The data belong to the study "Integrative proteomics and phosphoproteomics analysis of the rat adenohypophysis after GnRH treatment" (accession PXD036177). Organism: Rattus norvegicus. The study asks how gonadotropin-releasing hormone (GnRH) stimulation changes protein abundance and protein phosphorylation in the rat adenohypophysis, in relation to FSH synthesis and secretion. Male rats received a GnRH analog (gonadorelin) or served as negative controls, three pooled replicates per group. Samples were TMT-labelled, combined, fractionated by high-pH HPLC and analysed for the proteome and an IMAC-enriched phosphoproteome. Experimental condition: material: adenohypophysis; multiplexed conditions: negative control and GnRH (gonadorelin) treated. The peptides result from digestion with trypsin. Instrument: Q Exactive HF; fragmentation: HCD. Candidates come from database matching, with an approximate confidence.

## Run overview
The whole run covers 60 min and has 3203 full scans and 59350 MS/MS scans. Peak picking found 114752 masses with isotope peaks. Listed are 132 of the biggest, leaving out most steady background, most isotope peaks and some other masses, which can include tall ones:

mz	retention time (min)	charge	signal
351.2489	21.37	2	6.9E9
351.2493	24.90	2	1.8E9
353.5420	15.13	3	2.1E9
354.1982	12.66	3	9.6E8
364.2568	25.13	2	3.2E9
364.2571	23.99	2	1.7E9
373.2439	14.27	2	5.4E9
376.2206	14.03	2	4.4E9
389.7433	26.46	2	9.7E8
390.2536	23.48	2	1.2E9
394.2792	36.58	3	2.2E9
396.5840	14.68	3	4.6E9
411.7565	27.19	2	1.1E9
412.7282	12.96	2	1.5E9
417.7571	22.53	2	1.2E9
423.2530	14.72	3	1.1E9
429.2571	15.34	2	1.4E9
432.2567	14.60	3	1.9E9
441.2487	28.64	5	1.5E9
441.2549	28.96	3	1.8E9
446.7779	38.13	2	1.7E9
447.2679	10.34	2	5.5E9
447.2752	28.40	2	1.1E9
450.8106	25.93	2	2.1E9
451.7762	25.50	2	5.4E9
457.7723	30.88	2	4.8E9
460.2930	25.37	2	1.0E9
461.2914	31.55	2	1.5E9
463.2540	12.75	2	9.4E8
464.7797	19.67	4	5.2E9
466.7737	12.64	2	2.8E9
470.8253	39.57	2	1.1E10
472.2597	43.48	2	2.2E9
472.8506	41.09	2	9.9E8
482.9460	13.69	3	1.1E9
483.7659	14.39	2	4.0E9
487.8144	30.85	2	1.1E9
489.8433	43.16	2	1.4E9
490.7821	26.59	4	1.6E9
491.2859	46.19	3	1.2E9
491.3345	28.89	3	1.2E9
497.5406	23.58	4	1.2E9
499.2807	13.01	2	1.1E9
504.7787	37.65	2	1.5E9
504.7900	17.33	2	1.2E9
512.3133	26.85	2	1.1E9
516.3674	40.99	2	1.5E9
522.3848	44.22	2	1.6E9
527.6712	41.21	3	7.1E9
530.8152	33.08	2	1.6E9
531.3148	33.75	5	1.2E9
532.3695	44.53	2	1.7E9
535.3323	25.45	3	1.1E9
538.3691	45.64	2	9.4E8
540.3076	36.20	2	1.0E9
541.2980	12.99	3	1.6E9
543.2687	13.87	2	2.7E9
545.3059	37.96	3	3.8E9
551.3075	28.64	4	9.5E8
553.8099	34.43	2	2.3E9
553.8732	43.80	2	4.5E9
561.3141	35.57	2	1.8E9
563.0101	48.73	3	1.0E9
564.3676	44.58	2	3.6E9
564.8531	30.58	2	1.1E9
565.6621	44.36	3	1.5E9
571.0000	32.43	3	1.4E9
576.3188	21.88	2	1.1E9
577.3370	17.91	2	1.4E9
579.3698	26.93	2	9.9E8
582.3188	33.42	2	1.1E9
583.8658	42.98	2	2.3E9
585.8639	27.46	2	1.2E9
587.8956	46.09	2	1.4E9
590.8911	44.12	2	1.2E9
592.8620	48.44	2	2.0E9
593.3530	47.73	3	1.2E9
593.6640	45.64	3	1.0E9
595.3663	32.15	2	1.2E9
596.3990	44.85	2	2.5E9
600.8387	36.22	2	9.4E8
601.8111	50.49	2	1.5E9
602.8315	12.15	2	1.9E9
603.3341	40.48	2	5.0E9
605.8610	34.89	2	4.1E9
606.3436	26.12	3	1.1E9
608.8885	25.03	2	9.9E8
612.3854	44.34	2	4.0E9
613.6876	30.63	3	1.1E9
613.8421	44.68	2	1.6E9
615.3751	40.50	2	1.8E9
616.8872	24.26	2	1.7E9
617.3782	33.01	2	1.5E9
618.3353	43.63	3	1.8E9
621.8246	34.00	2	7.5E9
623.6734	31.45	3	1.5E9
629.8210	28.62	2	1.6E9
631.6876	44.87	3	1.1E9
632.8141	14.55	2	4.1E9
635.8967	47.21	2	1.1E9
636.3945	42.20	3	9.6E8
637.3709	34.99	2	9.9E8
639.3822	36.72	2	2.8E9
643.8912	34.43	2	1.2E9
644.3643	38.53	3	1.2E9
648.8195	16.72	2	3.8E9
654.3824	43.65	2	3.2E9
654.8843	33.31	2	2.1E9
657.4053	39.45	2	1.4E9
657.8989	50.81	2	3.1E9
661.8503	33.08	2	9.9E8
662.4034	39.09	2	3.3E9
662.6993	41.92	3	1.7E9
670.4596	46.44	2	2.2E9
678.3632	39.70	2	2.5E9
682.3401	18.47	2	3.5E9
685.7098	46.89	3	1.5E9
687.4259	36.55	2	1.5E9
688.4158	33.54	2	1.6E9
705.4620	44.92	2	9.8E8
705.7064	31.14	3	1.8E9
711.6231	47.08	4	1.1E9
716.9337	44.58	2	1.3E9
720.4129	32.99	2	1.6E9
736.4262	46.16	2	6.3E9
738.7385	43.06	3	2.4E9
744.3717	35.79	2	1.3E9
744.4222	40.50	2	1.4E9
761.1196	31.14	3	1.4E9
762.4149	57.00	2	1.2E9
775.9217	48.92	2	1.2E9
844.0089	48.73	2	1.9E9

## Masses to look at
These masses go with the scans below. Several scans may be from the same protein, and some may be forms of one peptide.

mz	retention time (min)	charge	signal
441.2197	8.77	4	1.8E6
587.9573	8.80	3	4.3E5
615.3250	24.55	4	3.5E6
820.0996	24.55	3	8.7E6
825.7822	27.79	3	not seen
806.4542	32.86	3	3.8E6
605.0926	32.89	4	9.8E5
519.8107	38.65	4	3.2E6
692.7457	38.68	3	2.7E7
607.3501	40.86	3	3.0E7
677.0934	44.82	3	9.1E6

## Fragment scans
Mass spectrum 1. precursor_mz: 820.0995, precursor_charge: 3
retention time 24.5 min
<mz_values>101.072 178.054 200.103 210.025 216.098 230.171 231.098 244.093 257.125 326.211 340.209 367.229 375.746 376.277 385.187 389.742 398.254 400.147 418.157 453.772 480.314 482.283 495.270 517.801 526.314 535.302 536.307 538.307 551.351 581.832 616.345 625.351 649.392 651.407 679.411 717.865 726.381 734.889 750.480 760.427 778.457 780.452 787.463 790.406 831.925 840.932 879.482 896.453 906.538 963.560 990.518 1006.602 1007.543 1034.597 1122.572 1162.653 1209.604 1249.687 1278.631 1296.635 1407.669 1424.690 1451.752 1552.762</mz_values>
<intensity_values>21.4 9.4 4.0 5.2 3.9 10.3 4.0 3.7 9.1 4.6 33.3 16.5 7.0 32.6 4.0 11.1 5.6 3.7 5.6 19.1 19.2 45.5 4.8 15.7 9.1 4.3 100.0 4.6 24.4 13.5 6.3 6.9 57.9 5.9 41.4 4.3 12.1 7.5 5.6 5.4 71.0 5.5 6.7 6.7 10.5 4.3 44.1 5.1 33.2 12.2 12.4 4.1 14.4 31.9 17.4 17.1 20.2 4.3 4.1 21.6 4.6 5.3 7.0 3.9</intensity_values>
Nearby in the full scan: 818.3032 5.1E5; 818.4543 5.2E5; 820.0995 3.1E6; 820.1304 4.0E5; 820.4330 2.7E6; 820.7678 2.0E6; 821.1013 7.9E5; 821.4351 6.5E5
Match: [TMT6plex]-HIAQVQGAQSSDQTEIC[Carbamidomethyl]K[TMT6plex] (confidence 0.99)
Source protein: Similar to thyroid hormone receptor interactor 11 (LOC314393, A6JEJ2)
Identified fragments: imm Q = 101.072; internal AQ = 200.103; internal QS = 216.098; intact tag = 230.171; internal TE = 231.098; internal DQ = 244.093; internal QGA = 257.125; b4++ = 340.209; b1 = 367.229; y1 = 376.277; internal QGAQ = 385.187; b5++ = 389.742; internal QSSD = 418.157; b6++ = 453.772; b2 = 480.314; b7++ = 482.283; y6-H2O++ = 495.270; b8++ = 517.801; y2 = 536.307; b3 = 551.351; b9++ = 581.832; b10-H2O++ = 616.345; b10++ = 625.351; y3 = 649.392; b4 = 679.411; b12-NH3++ = 717.865; b12++ = 726.381; y4-H2O = 760.427; b13++ = 790.406; b14-H2O++ = 831.925; b14++ = 840.932; y5 = 879.482; b15-H2O++ = 896.453; b6 = 906.538; b7 = 963.560; y6-NH3 = 990.518; a8 = 1006.602; y6 = 1007.543; b8 = 1034.597; y7 = 1122.572; b9 = 1162.653; y8 = 1209.604; b10 = 1249.687; y9-H2O = 1278.631; y9 = 1296.635; y10-NH3 = 1407.669; y10 = 1424.690; b12 = 1451.752; y12 = 1552.762

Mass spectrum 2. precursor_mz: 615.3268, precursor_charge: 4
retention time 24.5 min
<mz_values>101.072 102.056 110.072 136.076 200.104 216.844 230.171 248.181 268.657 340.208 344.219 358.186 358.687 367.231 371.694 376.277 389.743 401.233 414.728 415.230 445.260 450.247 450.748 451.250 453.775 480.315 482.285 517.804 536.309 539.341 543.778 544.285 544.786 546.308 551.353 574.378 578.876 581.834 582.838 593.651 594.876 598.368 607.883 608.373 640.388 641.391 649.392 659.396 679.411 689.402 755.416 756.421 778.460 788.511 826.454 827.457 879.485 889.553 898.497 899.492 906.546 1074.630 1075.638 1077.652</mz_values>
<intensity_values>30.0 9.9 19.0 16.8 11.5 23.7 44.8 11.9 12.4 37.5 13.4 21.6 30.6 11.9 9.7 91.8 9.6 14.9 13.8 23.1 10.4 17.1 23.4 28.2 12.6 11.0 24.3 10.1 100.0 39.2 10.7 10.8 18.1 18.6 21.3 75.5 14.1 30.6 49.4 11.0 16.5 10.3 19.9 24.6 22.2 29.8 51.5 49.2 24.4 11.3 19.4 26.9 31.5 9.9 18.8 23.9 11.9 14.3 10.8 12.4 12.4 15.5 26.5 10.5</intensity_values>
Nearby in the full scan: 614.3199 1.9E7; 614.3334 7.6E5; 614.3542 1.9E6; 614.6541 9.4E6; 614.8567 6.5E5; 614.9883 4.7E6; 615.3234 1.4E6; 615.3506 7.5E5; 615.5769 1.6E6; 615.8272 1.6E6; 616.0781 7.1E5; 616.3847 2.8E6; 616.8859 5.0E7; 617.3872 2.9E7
Same neutral mass as scan 1, at another charge and at about the same time. Shared peaks include scan 1's b6++, b7++, b8++, b9++, y1, y2, y3 and y5.
Match: [TMT6plex]-HIAQVQGAQSSDQTEIC[Carbamidomethyl]K[TMT6plex] (confidence 0.99)
Source protein: Similar to thyroid hormone receptor interactor 11 (LOC314393, A6JEJ2)
Identified fragments: imm Q = 101.072; imm E = 102.056; imm H = 110.072; intact tag = 230.171; y2++ = 268.657; b4++ = 340.208; b1 = 367.231; y1 = 376.277; b5++ = 389.743; b6-NH3++ = 445.260; b6++ = 453.775; b2 = 480.315; b7++ = 482.285; b8++ = 517.804; y2 = 536.309; b3 = 551.353; b9++ = 581.834; y3 = 649.392; b4 = 679.411; y5 = 879.485; b6 = 906.546

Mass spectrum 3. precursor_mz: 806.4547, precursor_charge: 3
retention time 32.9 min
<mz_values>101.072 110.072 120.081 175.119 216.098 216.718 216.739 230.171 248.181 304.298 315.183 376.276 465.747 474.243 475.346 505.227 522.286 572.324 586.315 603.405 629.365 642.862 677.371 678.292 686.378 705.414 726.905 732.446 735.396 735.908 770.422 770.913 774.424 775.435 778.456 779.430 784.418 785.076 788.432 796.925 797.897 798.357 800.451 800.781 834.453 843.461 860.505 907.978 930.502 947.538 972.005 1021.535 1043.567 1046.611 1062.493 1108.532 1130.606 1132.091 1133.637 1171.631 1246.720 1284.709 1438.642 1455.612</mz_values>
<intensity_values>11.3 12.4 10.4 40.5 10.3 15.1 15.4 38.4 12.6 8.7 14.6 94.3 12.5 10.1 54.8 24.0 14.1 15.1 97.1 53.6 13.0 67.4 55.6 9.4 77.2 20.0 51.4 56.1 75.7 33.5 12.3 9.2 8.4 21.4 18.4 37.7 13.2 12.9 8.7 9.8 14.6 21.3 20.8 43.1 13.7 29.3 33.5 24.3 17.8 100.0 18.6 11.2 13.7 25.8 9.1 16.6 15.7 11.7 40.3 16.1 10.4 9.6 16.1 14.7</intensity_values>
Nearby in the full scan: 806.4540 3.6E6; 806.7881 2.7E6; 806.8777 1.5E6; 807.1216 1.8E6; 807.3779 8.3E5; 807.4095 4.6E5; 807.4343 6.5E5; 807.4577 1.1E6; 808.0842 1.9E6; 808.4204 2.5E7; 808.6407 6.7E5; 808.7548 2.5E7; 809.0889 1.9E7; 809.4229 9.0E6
Match: [TMT6plex]-QRDETALQLSVSQEQVK[TMT6plex] (confidence 0.95)
Source protein: Similar to thyroid hormone receptor interactor 11 (LOC314393, A6JEJ2)
Identified fragments: imm Q = 101.072; internal SQ = 216.098; intact tag = 230.171; b3++ = 315.183; y1 = 376.276; b6++ = 465.747; y2 = 475.346; b7++ = 522.286; b8++ = 586.315; y3 = 603.405; b3 = 629.365; b9++ = 642.862; b10-H2O++ = 677.371; b10++ = 686.378; b11-H2O++ = 726.905; y4 = 732.446; b11++ = 735.908; b12-H2O++ = 770.422; b12-NH3++ = 770.913; b12++ = 779.430; prec-H2O+++ = 800.451; prec-NH3+++ = 800.781; b13-H2O++ = 834.453; b13++ = 843.461; y5 = 860.505; b14++ = 907.978; y6 = 947.538; b15++ = 972.005; b16++ = 1021.535; b7 = 1043.567; y7 = 1046.611; y8 = 1133.637; b8 = 1171.631; y9 = 1246.720; b9 = 1284.709

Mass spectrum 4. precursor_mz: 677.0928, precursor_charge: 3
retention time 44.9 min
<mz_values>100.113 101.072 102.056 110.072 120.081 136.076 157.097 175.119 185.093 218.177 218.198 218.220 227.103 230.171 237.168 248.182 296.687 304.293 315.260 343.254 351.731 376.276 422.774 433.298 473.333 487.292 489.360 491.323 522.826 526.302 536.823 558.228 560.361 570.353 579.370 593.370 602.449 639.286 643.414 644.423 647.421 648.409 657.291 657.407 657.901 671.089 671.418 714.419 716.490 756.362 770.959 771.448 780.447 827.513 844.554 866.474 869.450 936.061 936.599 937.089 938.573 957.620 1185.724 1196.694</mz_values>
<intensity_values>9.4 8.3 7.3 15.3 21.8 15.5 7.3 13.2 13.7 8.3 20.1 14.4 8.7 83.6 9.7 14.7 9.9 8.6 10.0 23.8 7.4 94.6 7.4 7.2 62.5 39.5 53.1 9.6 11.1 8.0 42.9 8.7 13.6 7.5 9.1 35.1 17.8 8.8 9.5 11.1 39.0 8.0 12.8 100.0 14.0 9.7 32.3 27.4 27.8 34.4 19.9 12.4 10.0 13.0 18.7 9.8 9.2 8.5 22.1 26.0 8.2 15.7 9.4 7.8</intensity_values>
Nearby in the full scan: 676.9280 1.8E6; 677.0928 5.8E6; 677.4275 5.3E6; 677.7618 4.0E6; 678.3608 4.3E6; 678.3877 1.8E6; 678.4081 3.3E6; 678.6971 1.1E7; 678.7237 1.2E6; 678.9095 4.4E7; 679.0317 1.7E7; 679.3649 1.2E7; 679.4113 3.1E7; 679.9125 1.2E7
Match: [TMT6plex]-EK[TMT6plex]QEVLQNLLK[TMT6plex] (confidence 0.99)
Source protein: Similar to thyroid hormone receptor interactor 11 (LOC314393, A6JEJ2)
Identified fragments: imm Q = 101.072; imm E = 102.056; intact tag = 230.171; y1 = 376.276; b3++ = 422.774; b4++ = 487.292; y2 = 489.360; b5++ = 536.823; b6++ = 593.370; y3 = 602.449; y9-H2O++ = 648.409; b7++ = 657.407; prec-H2O+++ = 671.089; prec-NH3+++ = 671.418; b8++ = 714.419; y4 = 716.490; b9++ = 770.959; b10++ = 827.513; y5 = 844.554; y6 = 957.620; b6 = 1185.724

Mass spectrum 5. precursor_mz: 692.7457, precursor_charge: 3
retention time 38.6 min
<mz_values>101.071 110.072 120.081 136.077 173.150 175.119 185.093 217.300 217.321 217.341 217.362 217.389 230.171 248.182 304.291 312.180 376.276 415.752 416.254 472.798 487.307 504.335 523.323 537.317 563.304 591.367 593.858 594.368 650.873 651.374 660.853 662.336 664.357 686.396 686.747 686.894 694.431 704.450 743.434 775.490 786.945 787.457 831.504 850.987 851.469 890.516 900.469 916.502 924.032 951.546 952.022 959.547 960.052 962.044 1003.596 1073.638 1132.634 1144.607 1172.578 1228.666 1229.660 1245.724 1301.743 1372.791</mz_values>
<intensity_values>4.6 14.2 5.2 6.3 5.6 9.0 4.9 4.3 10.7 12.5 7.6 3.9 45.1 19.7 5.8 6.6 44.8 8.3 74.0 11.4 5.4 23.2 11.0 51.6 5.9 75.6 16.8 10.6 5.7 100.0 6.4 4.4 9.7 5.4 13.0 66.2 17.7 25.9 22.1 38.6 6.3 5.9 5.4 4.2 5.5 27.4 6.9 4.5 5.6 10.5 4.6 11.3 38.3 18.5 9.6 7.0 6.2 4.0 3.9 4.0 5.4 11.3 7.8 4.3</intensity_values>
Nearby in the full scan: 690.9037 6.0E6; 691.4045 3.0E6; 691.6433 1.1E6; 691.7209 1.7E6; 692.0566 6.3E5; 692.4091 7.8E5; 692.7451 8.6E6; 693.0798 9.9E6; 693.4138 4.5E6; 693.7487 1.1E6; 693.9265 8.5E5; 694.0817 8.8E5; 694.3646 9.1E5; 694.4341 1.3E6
Match: [TMT6plex]-EK[TMT6plex]DIEIDALSQK[TMT6plex] (confidence 0.98)
Source protein: Similar to thyroid hormone receptor interactor 11 (LOC314393, A6JEJ2)
Identified fragments: imm Q = 101.071; intact tag = 230.171; y1 = 376.276; b3++ = 416.254; b4++ = 472.798; y2-NH3 = 487.307; y2 = 504.335; b5++ = 537.317; y3 = 591.367; b6++ = 593.858; b7++ = 651.374; prec-H2O+++ = 686.747; b8++ = 686.894; y4 = 704.450; b9++ = 743.434; y5 = 775.490; b10++ = 786.945; b3 = 831.504; b11++ = 850.987; y6 = 890.516; y7 = 1003.596; b5 = 1073.638; y8 = 1132.634; y9 = 1245.724; b7 = 1301.743; b8 = 1372.791

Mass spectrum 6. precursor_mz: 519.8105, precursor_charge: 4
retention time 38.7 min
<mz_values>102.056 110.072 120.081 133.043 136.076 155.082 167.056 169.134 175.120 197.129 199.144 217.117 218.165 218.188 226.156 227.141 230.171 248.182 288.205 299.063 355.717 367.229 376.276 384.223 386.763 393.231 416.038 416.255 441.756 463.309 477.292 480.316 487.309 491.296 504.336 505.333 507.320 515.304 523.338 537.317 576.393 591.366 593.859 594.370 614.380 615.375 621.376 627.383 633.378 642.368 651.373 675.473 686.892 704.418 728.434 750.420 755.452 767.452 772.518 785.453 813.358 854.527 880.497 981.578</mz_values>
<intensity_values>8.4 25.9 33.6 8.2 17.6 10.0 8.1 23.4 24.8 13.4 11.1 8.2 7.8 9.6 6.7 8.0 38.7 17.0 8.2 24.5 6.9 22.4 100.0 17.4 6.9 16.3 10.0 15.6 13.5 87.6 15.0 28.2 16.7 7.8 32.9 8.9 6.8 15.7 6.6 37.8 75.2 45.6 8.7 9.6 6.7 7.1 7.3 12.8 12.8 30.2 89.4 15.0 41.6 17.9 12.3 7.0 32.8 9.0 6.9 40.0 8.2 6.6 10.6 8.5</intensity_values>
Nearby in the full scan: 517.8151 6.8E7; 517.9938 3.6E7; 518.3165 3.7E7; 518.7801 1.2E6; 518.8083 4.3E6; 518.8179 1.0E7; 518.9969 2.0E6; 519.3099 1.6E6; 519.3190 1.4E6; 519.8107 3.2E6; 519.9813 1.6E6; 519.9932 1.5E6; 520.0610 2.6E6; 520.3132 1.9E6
The same neutral mass as scan 5, in a different charge state and at about the same time. Recurring here: scan 5's b3++, b5++, b6++, b7++, b8++, y1, y2 and y3.
Match: [TMT6plex]-EK[TMT6plex]DIEIDALSQK[TMT6plex] (confidence 0.99)
Source protein: Similar to thyroid hormone receptor interactor 11 (LOC314393, A6JEJ2)
Identified fragments: imm E = 102.056; intact tag = 230.171; y1 = 376.276; b3++ = 416.255; y2-NH3 = 487.309; y2 = 504.336; prec-H2O++++ = 515.304; b5++ = 537.317; y3 = 591.366; b6++ = 593.859; b7-H2O++ = 642.368; b7++ = 651.373; b8++ = 686.892
Further peaks fit a co-eluting peptide: [TMT6plex]-HLFTGPVLSK[TMT6plex] [z=3] - y2 = 463.309; b2 = 480.316; y3 = 576.393; b3 = 627.383; b4 = 728.434; y5 = 772.518; b5 = 785.453; b7 = 981.578

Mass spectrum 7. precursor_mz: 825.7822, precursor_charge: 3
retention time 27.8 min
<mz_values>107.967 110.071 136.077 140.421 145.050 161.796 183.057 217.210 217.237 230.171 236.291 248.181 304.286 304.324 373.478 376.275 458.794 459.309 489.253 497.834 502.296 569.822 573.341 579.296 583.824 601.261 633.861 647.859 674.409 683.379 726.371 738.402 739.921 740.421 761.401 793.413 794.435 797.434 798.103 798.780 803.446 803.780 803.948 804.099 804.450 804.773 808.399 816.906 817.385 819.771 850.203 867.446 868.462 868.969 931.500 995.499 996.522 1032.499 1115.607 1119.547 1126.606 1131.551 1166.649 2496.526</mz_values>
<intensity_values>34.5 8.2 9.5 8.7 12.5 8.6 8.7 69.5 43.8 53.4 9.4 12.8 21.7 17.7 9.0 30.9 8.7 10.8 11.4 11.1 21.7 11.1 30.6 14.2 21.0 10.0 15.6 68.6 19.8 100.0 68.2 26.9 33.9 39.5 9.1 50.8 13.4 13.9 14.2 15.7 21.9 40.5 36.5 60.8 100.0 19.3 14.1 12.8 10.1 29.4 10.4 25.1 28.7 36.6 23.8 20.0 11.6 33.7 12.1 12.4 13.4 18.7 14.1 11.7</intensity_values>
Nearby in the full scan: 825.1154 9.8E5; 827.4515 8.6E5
Match: [TMT6plex]-GK[TMT6plex]ETEYQALQETNM[Oxidation]K[TMT6plex] selected as M+2 (confidence 0.99)
Source protein: Similar to thyroid hormone receptor interactor 11 (LOC314393, A6JEJ2)
Identified fragments: imm Y = 136.077; intact tag = 230.171; y1 = 376.275; y6-H2O++ = 489.253; b5++ = 502.296; b6++ = 583.824; b7++ = 647.859; y4-CH4SO = 674.409; b8++ = 683.379; y4 = 738.402; b9++ = 739.921; b9++ 13C = 740.421; y5-CH4SO = 803.446; prec-CH4SO+++ = 803.780; b10++ = 803.948; b10++ 13C = 804.450; y5 = 867.446; b11++ = 868.462; b11++ 13C = 868.969; y6-CH4SO = 931.500; y6 = 995.499; b6 = 1166.649

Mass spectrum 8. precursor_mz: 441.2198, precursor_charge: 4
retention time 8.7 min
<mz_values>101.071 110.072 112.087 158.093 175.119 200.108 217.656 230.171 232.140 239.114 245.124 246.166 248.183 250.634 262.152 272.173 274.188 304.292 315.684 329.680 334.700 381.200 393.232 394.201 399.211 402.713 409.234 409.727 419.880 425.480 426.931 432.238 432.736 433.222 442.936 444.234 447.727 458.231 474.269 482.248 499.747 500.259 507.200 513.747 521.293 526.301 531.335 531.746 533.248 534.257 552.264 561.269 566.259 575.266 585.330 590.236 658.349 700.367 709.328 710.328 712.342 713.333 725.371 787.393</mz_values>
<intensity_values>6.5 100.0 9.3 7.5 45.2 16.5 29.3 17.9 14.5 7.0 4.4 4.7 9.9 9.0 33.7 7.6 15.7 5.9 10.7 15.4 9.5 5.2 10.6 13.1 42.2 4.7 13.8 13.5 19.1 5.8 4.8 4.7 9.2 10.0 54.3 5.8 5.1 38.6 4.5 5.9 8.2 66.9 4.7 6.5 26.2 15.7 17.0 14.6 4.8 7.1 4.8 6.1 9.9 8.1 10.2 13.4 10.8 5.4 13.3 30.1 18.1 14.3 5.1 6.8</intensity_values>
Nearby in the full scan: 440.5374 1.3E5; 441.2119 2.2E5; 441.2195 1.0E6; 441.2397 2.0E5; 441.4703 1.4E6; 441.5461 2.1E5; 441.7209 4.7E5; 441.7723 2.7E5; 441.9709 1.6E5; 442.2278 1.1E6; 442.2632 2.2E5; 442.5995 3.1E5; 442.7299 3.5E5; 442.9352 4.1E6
Match: [TMT6plex]-YQHEQM[Oxidation]SITHSR (confidence 0.99)
Source protein: Similar to thyroid hormone receptor interactor 11 (LOC314393, A6JEJ2)
Identified fragments: imm Q = 101.071; imm H = 110.072; imm R-NH3 = 112.087; y1-NH3 = 158.093; y1 = 175.119; y3++ = 200.108; intact tag = 230.171; internal TH = 239.114; y2-NH3 = 245.124; y4++ = 250.634; y2 = 262.152; b3++ = 329.680; y3-H2O = 381.200; b1 = 393.232; b4++ = 394.201; y3 = 399.211; b5++ = 458.231; y4-H2O = 482.248; y4 = 500.259; b2 = 521.293; b6++ = 531.746; b7-H2O++ = 566.259; b7++ = 575.266; b3 = 658.349; y6 = 700.367; b4 = 787.393

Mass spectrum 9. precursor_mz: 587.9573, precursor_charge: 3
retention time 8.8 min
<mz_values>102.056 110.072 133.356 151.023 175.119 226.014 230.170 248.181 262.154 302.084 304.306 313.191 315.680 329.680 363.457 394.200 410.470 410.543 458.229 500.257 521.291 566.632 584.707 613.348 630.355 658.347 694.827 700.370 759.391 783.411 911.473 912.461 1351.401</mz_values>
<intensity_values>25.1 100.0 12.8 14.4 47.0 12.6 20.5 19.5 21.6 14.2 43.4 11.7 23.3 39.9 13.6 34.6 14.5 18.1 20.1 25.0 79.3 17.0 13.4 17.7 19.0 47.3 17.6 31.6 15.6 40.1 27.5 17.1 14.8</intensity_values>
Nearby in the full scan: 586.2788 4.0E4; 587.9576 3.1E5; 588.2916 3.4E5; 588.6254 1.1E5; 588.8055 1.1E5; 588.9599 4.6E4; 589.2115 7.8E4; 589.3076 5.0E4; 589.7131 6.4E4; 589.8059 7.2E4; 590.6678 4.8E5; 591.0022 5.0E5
The same neutral mass as scan 8, at another charge and at about the same time. Recurring here: that scan's b3, b3++, b4++, b5++, y1, y2, y4 and y6.
Match: [TMT6plex]-YQHEQM[Oxidation]SITHSR (confidence 0.99)
Source protein: Similar to thyroid hormone receptor interactor 11 (LOC314393, A6JEJ2)
Identified fragments: imm E = 102.056; imm H = 110.072; y1 = 175.119; intact tag = 230.170; y2 = 262.154; b3++ = 329.680; b4++ = 394.200; b5++ = 458.229; y4 = 500.257; b2 = 521.291; y5 = 613.348; a3 = 630.355; b3 = 658.347; y6 = 700.370; y7-CH4SO = 783.411; y8-CH4SO = 911.473

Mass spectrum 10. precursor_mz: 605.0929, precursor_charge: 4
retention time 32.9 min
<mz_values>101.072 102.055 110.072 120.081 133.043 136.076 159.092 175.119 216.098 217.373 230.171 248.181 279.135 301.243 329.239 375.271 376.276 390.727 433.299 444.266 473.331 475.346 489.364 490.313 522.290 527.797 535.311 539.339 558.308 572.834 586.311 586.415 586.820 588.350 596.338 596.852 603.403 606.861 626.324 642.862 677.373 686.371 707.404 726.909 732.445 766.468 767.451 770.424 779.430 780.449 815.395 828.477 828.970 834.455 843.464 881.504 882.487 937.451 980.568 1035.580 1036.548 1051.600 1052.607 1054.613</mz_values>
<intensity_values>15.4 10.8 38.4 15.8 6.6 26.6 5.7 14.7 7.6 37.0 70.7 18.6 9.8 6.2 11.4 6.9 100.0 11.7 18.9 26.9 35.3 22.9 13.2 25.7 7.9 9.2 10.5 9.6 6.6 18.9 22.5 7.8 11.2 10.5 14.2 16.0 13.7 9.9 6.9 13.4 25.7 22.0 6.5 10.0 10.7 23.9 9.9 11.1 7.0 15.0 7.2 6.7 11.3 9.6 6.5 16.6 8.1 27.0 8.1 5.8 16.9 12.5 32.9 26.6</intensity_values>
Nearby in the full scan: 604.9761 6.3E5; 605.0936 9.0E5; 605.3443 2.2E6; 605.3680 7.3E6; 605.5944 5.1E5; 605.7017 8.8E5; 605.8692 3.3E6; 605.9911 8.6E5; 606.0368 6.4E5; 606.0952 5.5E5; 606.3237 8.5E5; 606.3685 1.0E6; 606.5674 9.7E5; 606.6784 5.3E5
Same neutral mass as scan 3, in a different charge state and at about the same time. The peaks in common include that scan's b9++, b10++, b12++, b13++, y1, y2, y3 and y4.
Match: [TMT6plex]-QRDETALQLSVSQEQVK[TMT6plex] (confidence 0.99)
Source protein: Similar to thyroid hormone receptor interactor 11 (LOC314393, A6JEJ2)
Identified fragments: imm Q = 101.072; imm E = 102.055; intact tag = 230.171; y1 = 376.276; y2 = 475.346; b7++ = 522.290; b8++ = 586.311; y3 = 603.403; b9++ = 642.862; b10-H2O++ = 677.373; b10++ = 686.371; b11-H2O++ = 726.909; y4 = 732.445; b12-H2O++ = 770.424; b12++ = 779.430; b13-H2O++ = 834.455; b13++ = 843.464

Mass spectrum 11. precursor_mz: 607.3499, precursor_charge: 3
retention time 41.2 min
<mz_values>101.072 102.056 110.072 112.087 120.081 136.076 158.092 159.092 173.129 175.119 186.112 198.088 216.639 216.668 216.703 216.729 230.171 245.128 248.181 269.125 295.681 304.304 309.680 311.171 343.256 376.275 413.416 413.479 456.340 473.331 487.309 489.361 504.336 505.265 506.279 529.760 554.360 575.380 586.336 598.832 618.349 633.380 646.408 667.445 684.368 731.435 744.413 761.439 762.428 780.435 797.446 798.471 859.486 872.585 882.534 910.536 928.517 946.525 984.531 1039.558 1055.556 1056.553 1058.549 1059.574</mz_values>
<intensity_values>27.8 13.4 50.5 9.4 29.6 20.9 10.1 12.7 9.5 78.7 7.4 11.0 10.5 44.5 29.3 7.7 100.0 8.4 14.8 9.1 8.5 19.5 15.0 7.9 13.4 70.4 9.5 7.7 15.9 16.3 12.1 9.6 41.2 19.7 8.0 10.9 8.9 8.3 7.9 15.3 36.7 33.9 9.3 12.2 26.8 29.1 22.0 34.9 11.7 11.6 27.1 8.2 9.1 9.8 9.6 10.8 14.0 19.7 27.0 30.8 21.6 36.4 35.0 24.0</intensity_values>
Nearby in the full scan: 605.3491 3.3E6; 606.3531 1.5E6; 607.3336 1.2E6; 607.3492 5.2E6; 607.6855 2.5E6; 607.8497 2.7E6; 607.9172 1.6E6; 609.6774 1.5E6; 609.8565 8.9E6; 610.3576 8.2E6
Match: [TMT6plex]-M[Oxidation]QLLQSLQEQK[TMT6plex] (confidence 0.99)
Source protein: Similar to thyroid hormone receptor interactor 11 (LOC314393, A6JEJ2)
Identified fragments: imm Q = 101.072; imm E = 102.056; intact tag = 230.171; y1 = 376.275; y2-NH3 = 487.309; y2 = 504.336; b2 = 505.265; b3 = 618.349; y3 = 633.380; b4 = 731.435; y4-NH3 = 744.413; y4 = 761.439; b5 = 859.486; b6-H2O = 928.517; b6 = 946.525

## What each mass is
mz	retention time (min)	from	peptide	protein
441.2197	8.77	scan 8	[TMT6plex]-YQHEQM[Oxidation]SITHSR	Similar to thyroid hormone receptor interactor 11 (A6JEJ2)
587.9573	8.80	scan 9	[TMT6plex]-YQHEQM[Oxidation]SITHSR	Similar to thyroid hormone receptor interactor 11 (A6JEJ2)
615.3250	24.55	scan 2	[TMT6plex]-HIAQVQGAQSSDQTEIC[Carbamidomethyl]K[TMT6plex]	Similar to thyroid hormone receptor interactor 11 (A6JEJ2)
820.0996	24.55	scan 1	[TMT6plex]-HIAQVQGAQSSDQTEIC[Carbamidomethyl]K[TMT6plex]	Similar to thyroid hormone receptor interactor 11 (A6JEJ2)
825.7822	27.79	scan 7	[TMT6plex]-GK[TMT6plex]ETEYQALQETNM[Oxidation]K[TMT6plex] selected as M+2	Similar to thyroid hormone receptor interactor 11 (A6JEJ2)
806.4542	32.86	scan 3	[TMT6plex]-QRDETALQLSVSQEQVK[TMT6plex]	Similar to thyroid hormone receptor interactor 11 (A6JEJ2)
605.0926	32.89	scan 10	[TMT6plex]-QRDETALQLSVSQEQVK[TMT6plex]	Similar to thyroid hormone receptor interactor 11 (A6JEJ2)
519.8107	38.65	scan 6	[TMT6plex]-EK[TMT6plex]DIEIDALSQK[TMT6plex]	Similar to thyroid hormone receptor interactor 11 (A6JEJ2)
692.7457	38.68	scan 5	[TMT6plex]-EK[TMT6plex]DIEIDALSQK[TMT6plex]	Similar to thyroid hormone receptor interactor 11 (A6JEJ2)
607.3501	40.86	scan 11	[TMT6plex]-M[Oxidation]QLLQSLQEQK[TMT6plex]	Similar to thyroid hormone receptor interactor 11 (A6JEJ2)
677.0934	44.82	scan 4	[TMT6plex]-EK[TMT6plex]QEVLQNLLK[TMT6plex]	Similar to thyroid hormone receptor interactor 11 (A6JEJ2)

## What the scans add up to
- Scans 1, 2, 3, 4, 5, 6, 7, 8, 9, 10 and 11: 7 peptides of Similar to thyroid hormone receptor interactor 11 (LOC314393, A6JEJ2). These scans cover residues 164-181, 892-902, 910-921, 1133-1144, 1365-1375, 1439-1453 and 1616-1632 of its 1836 residues.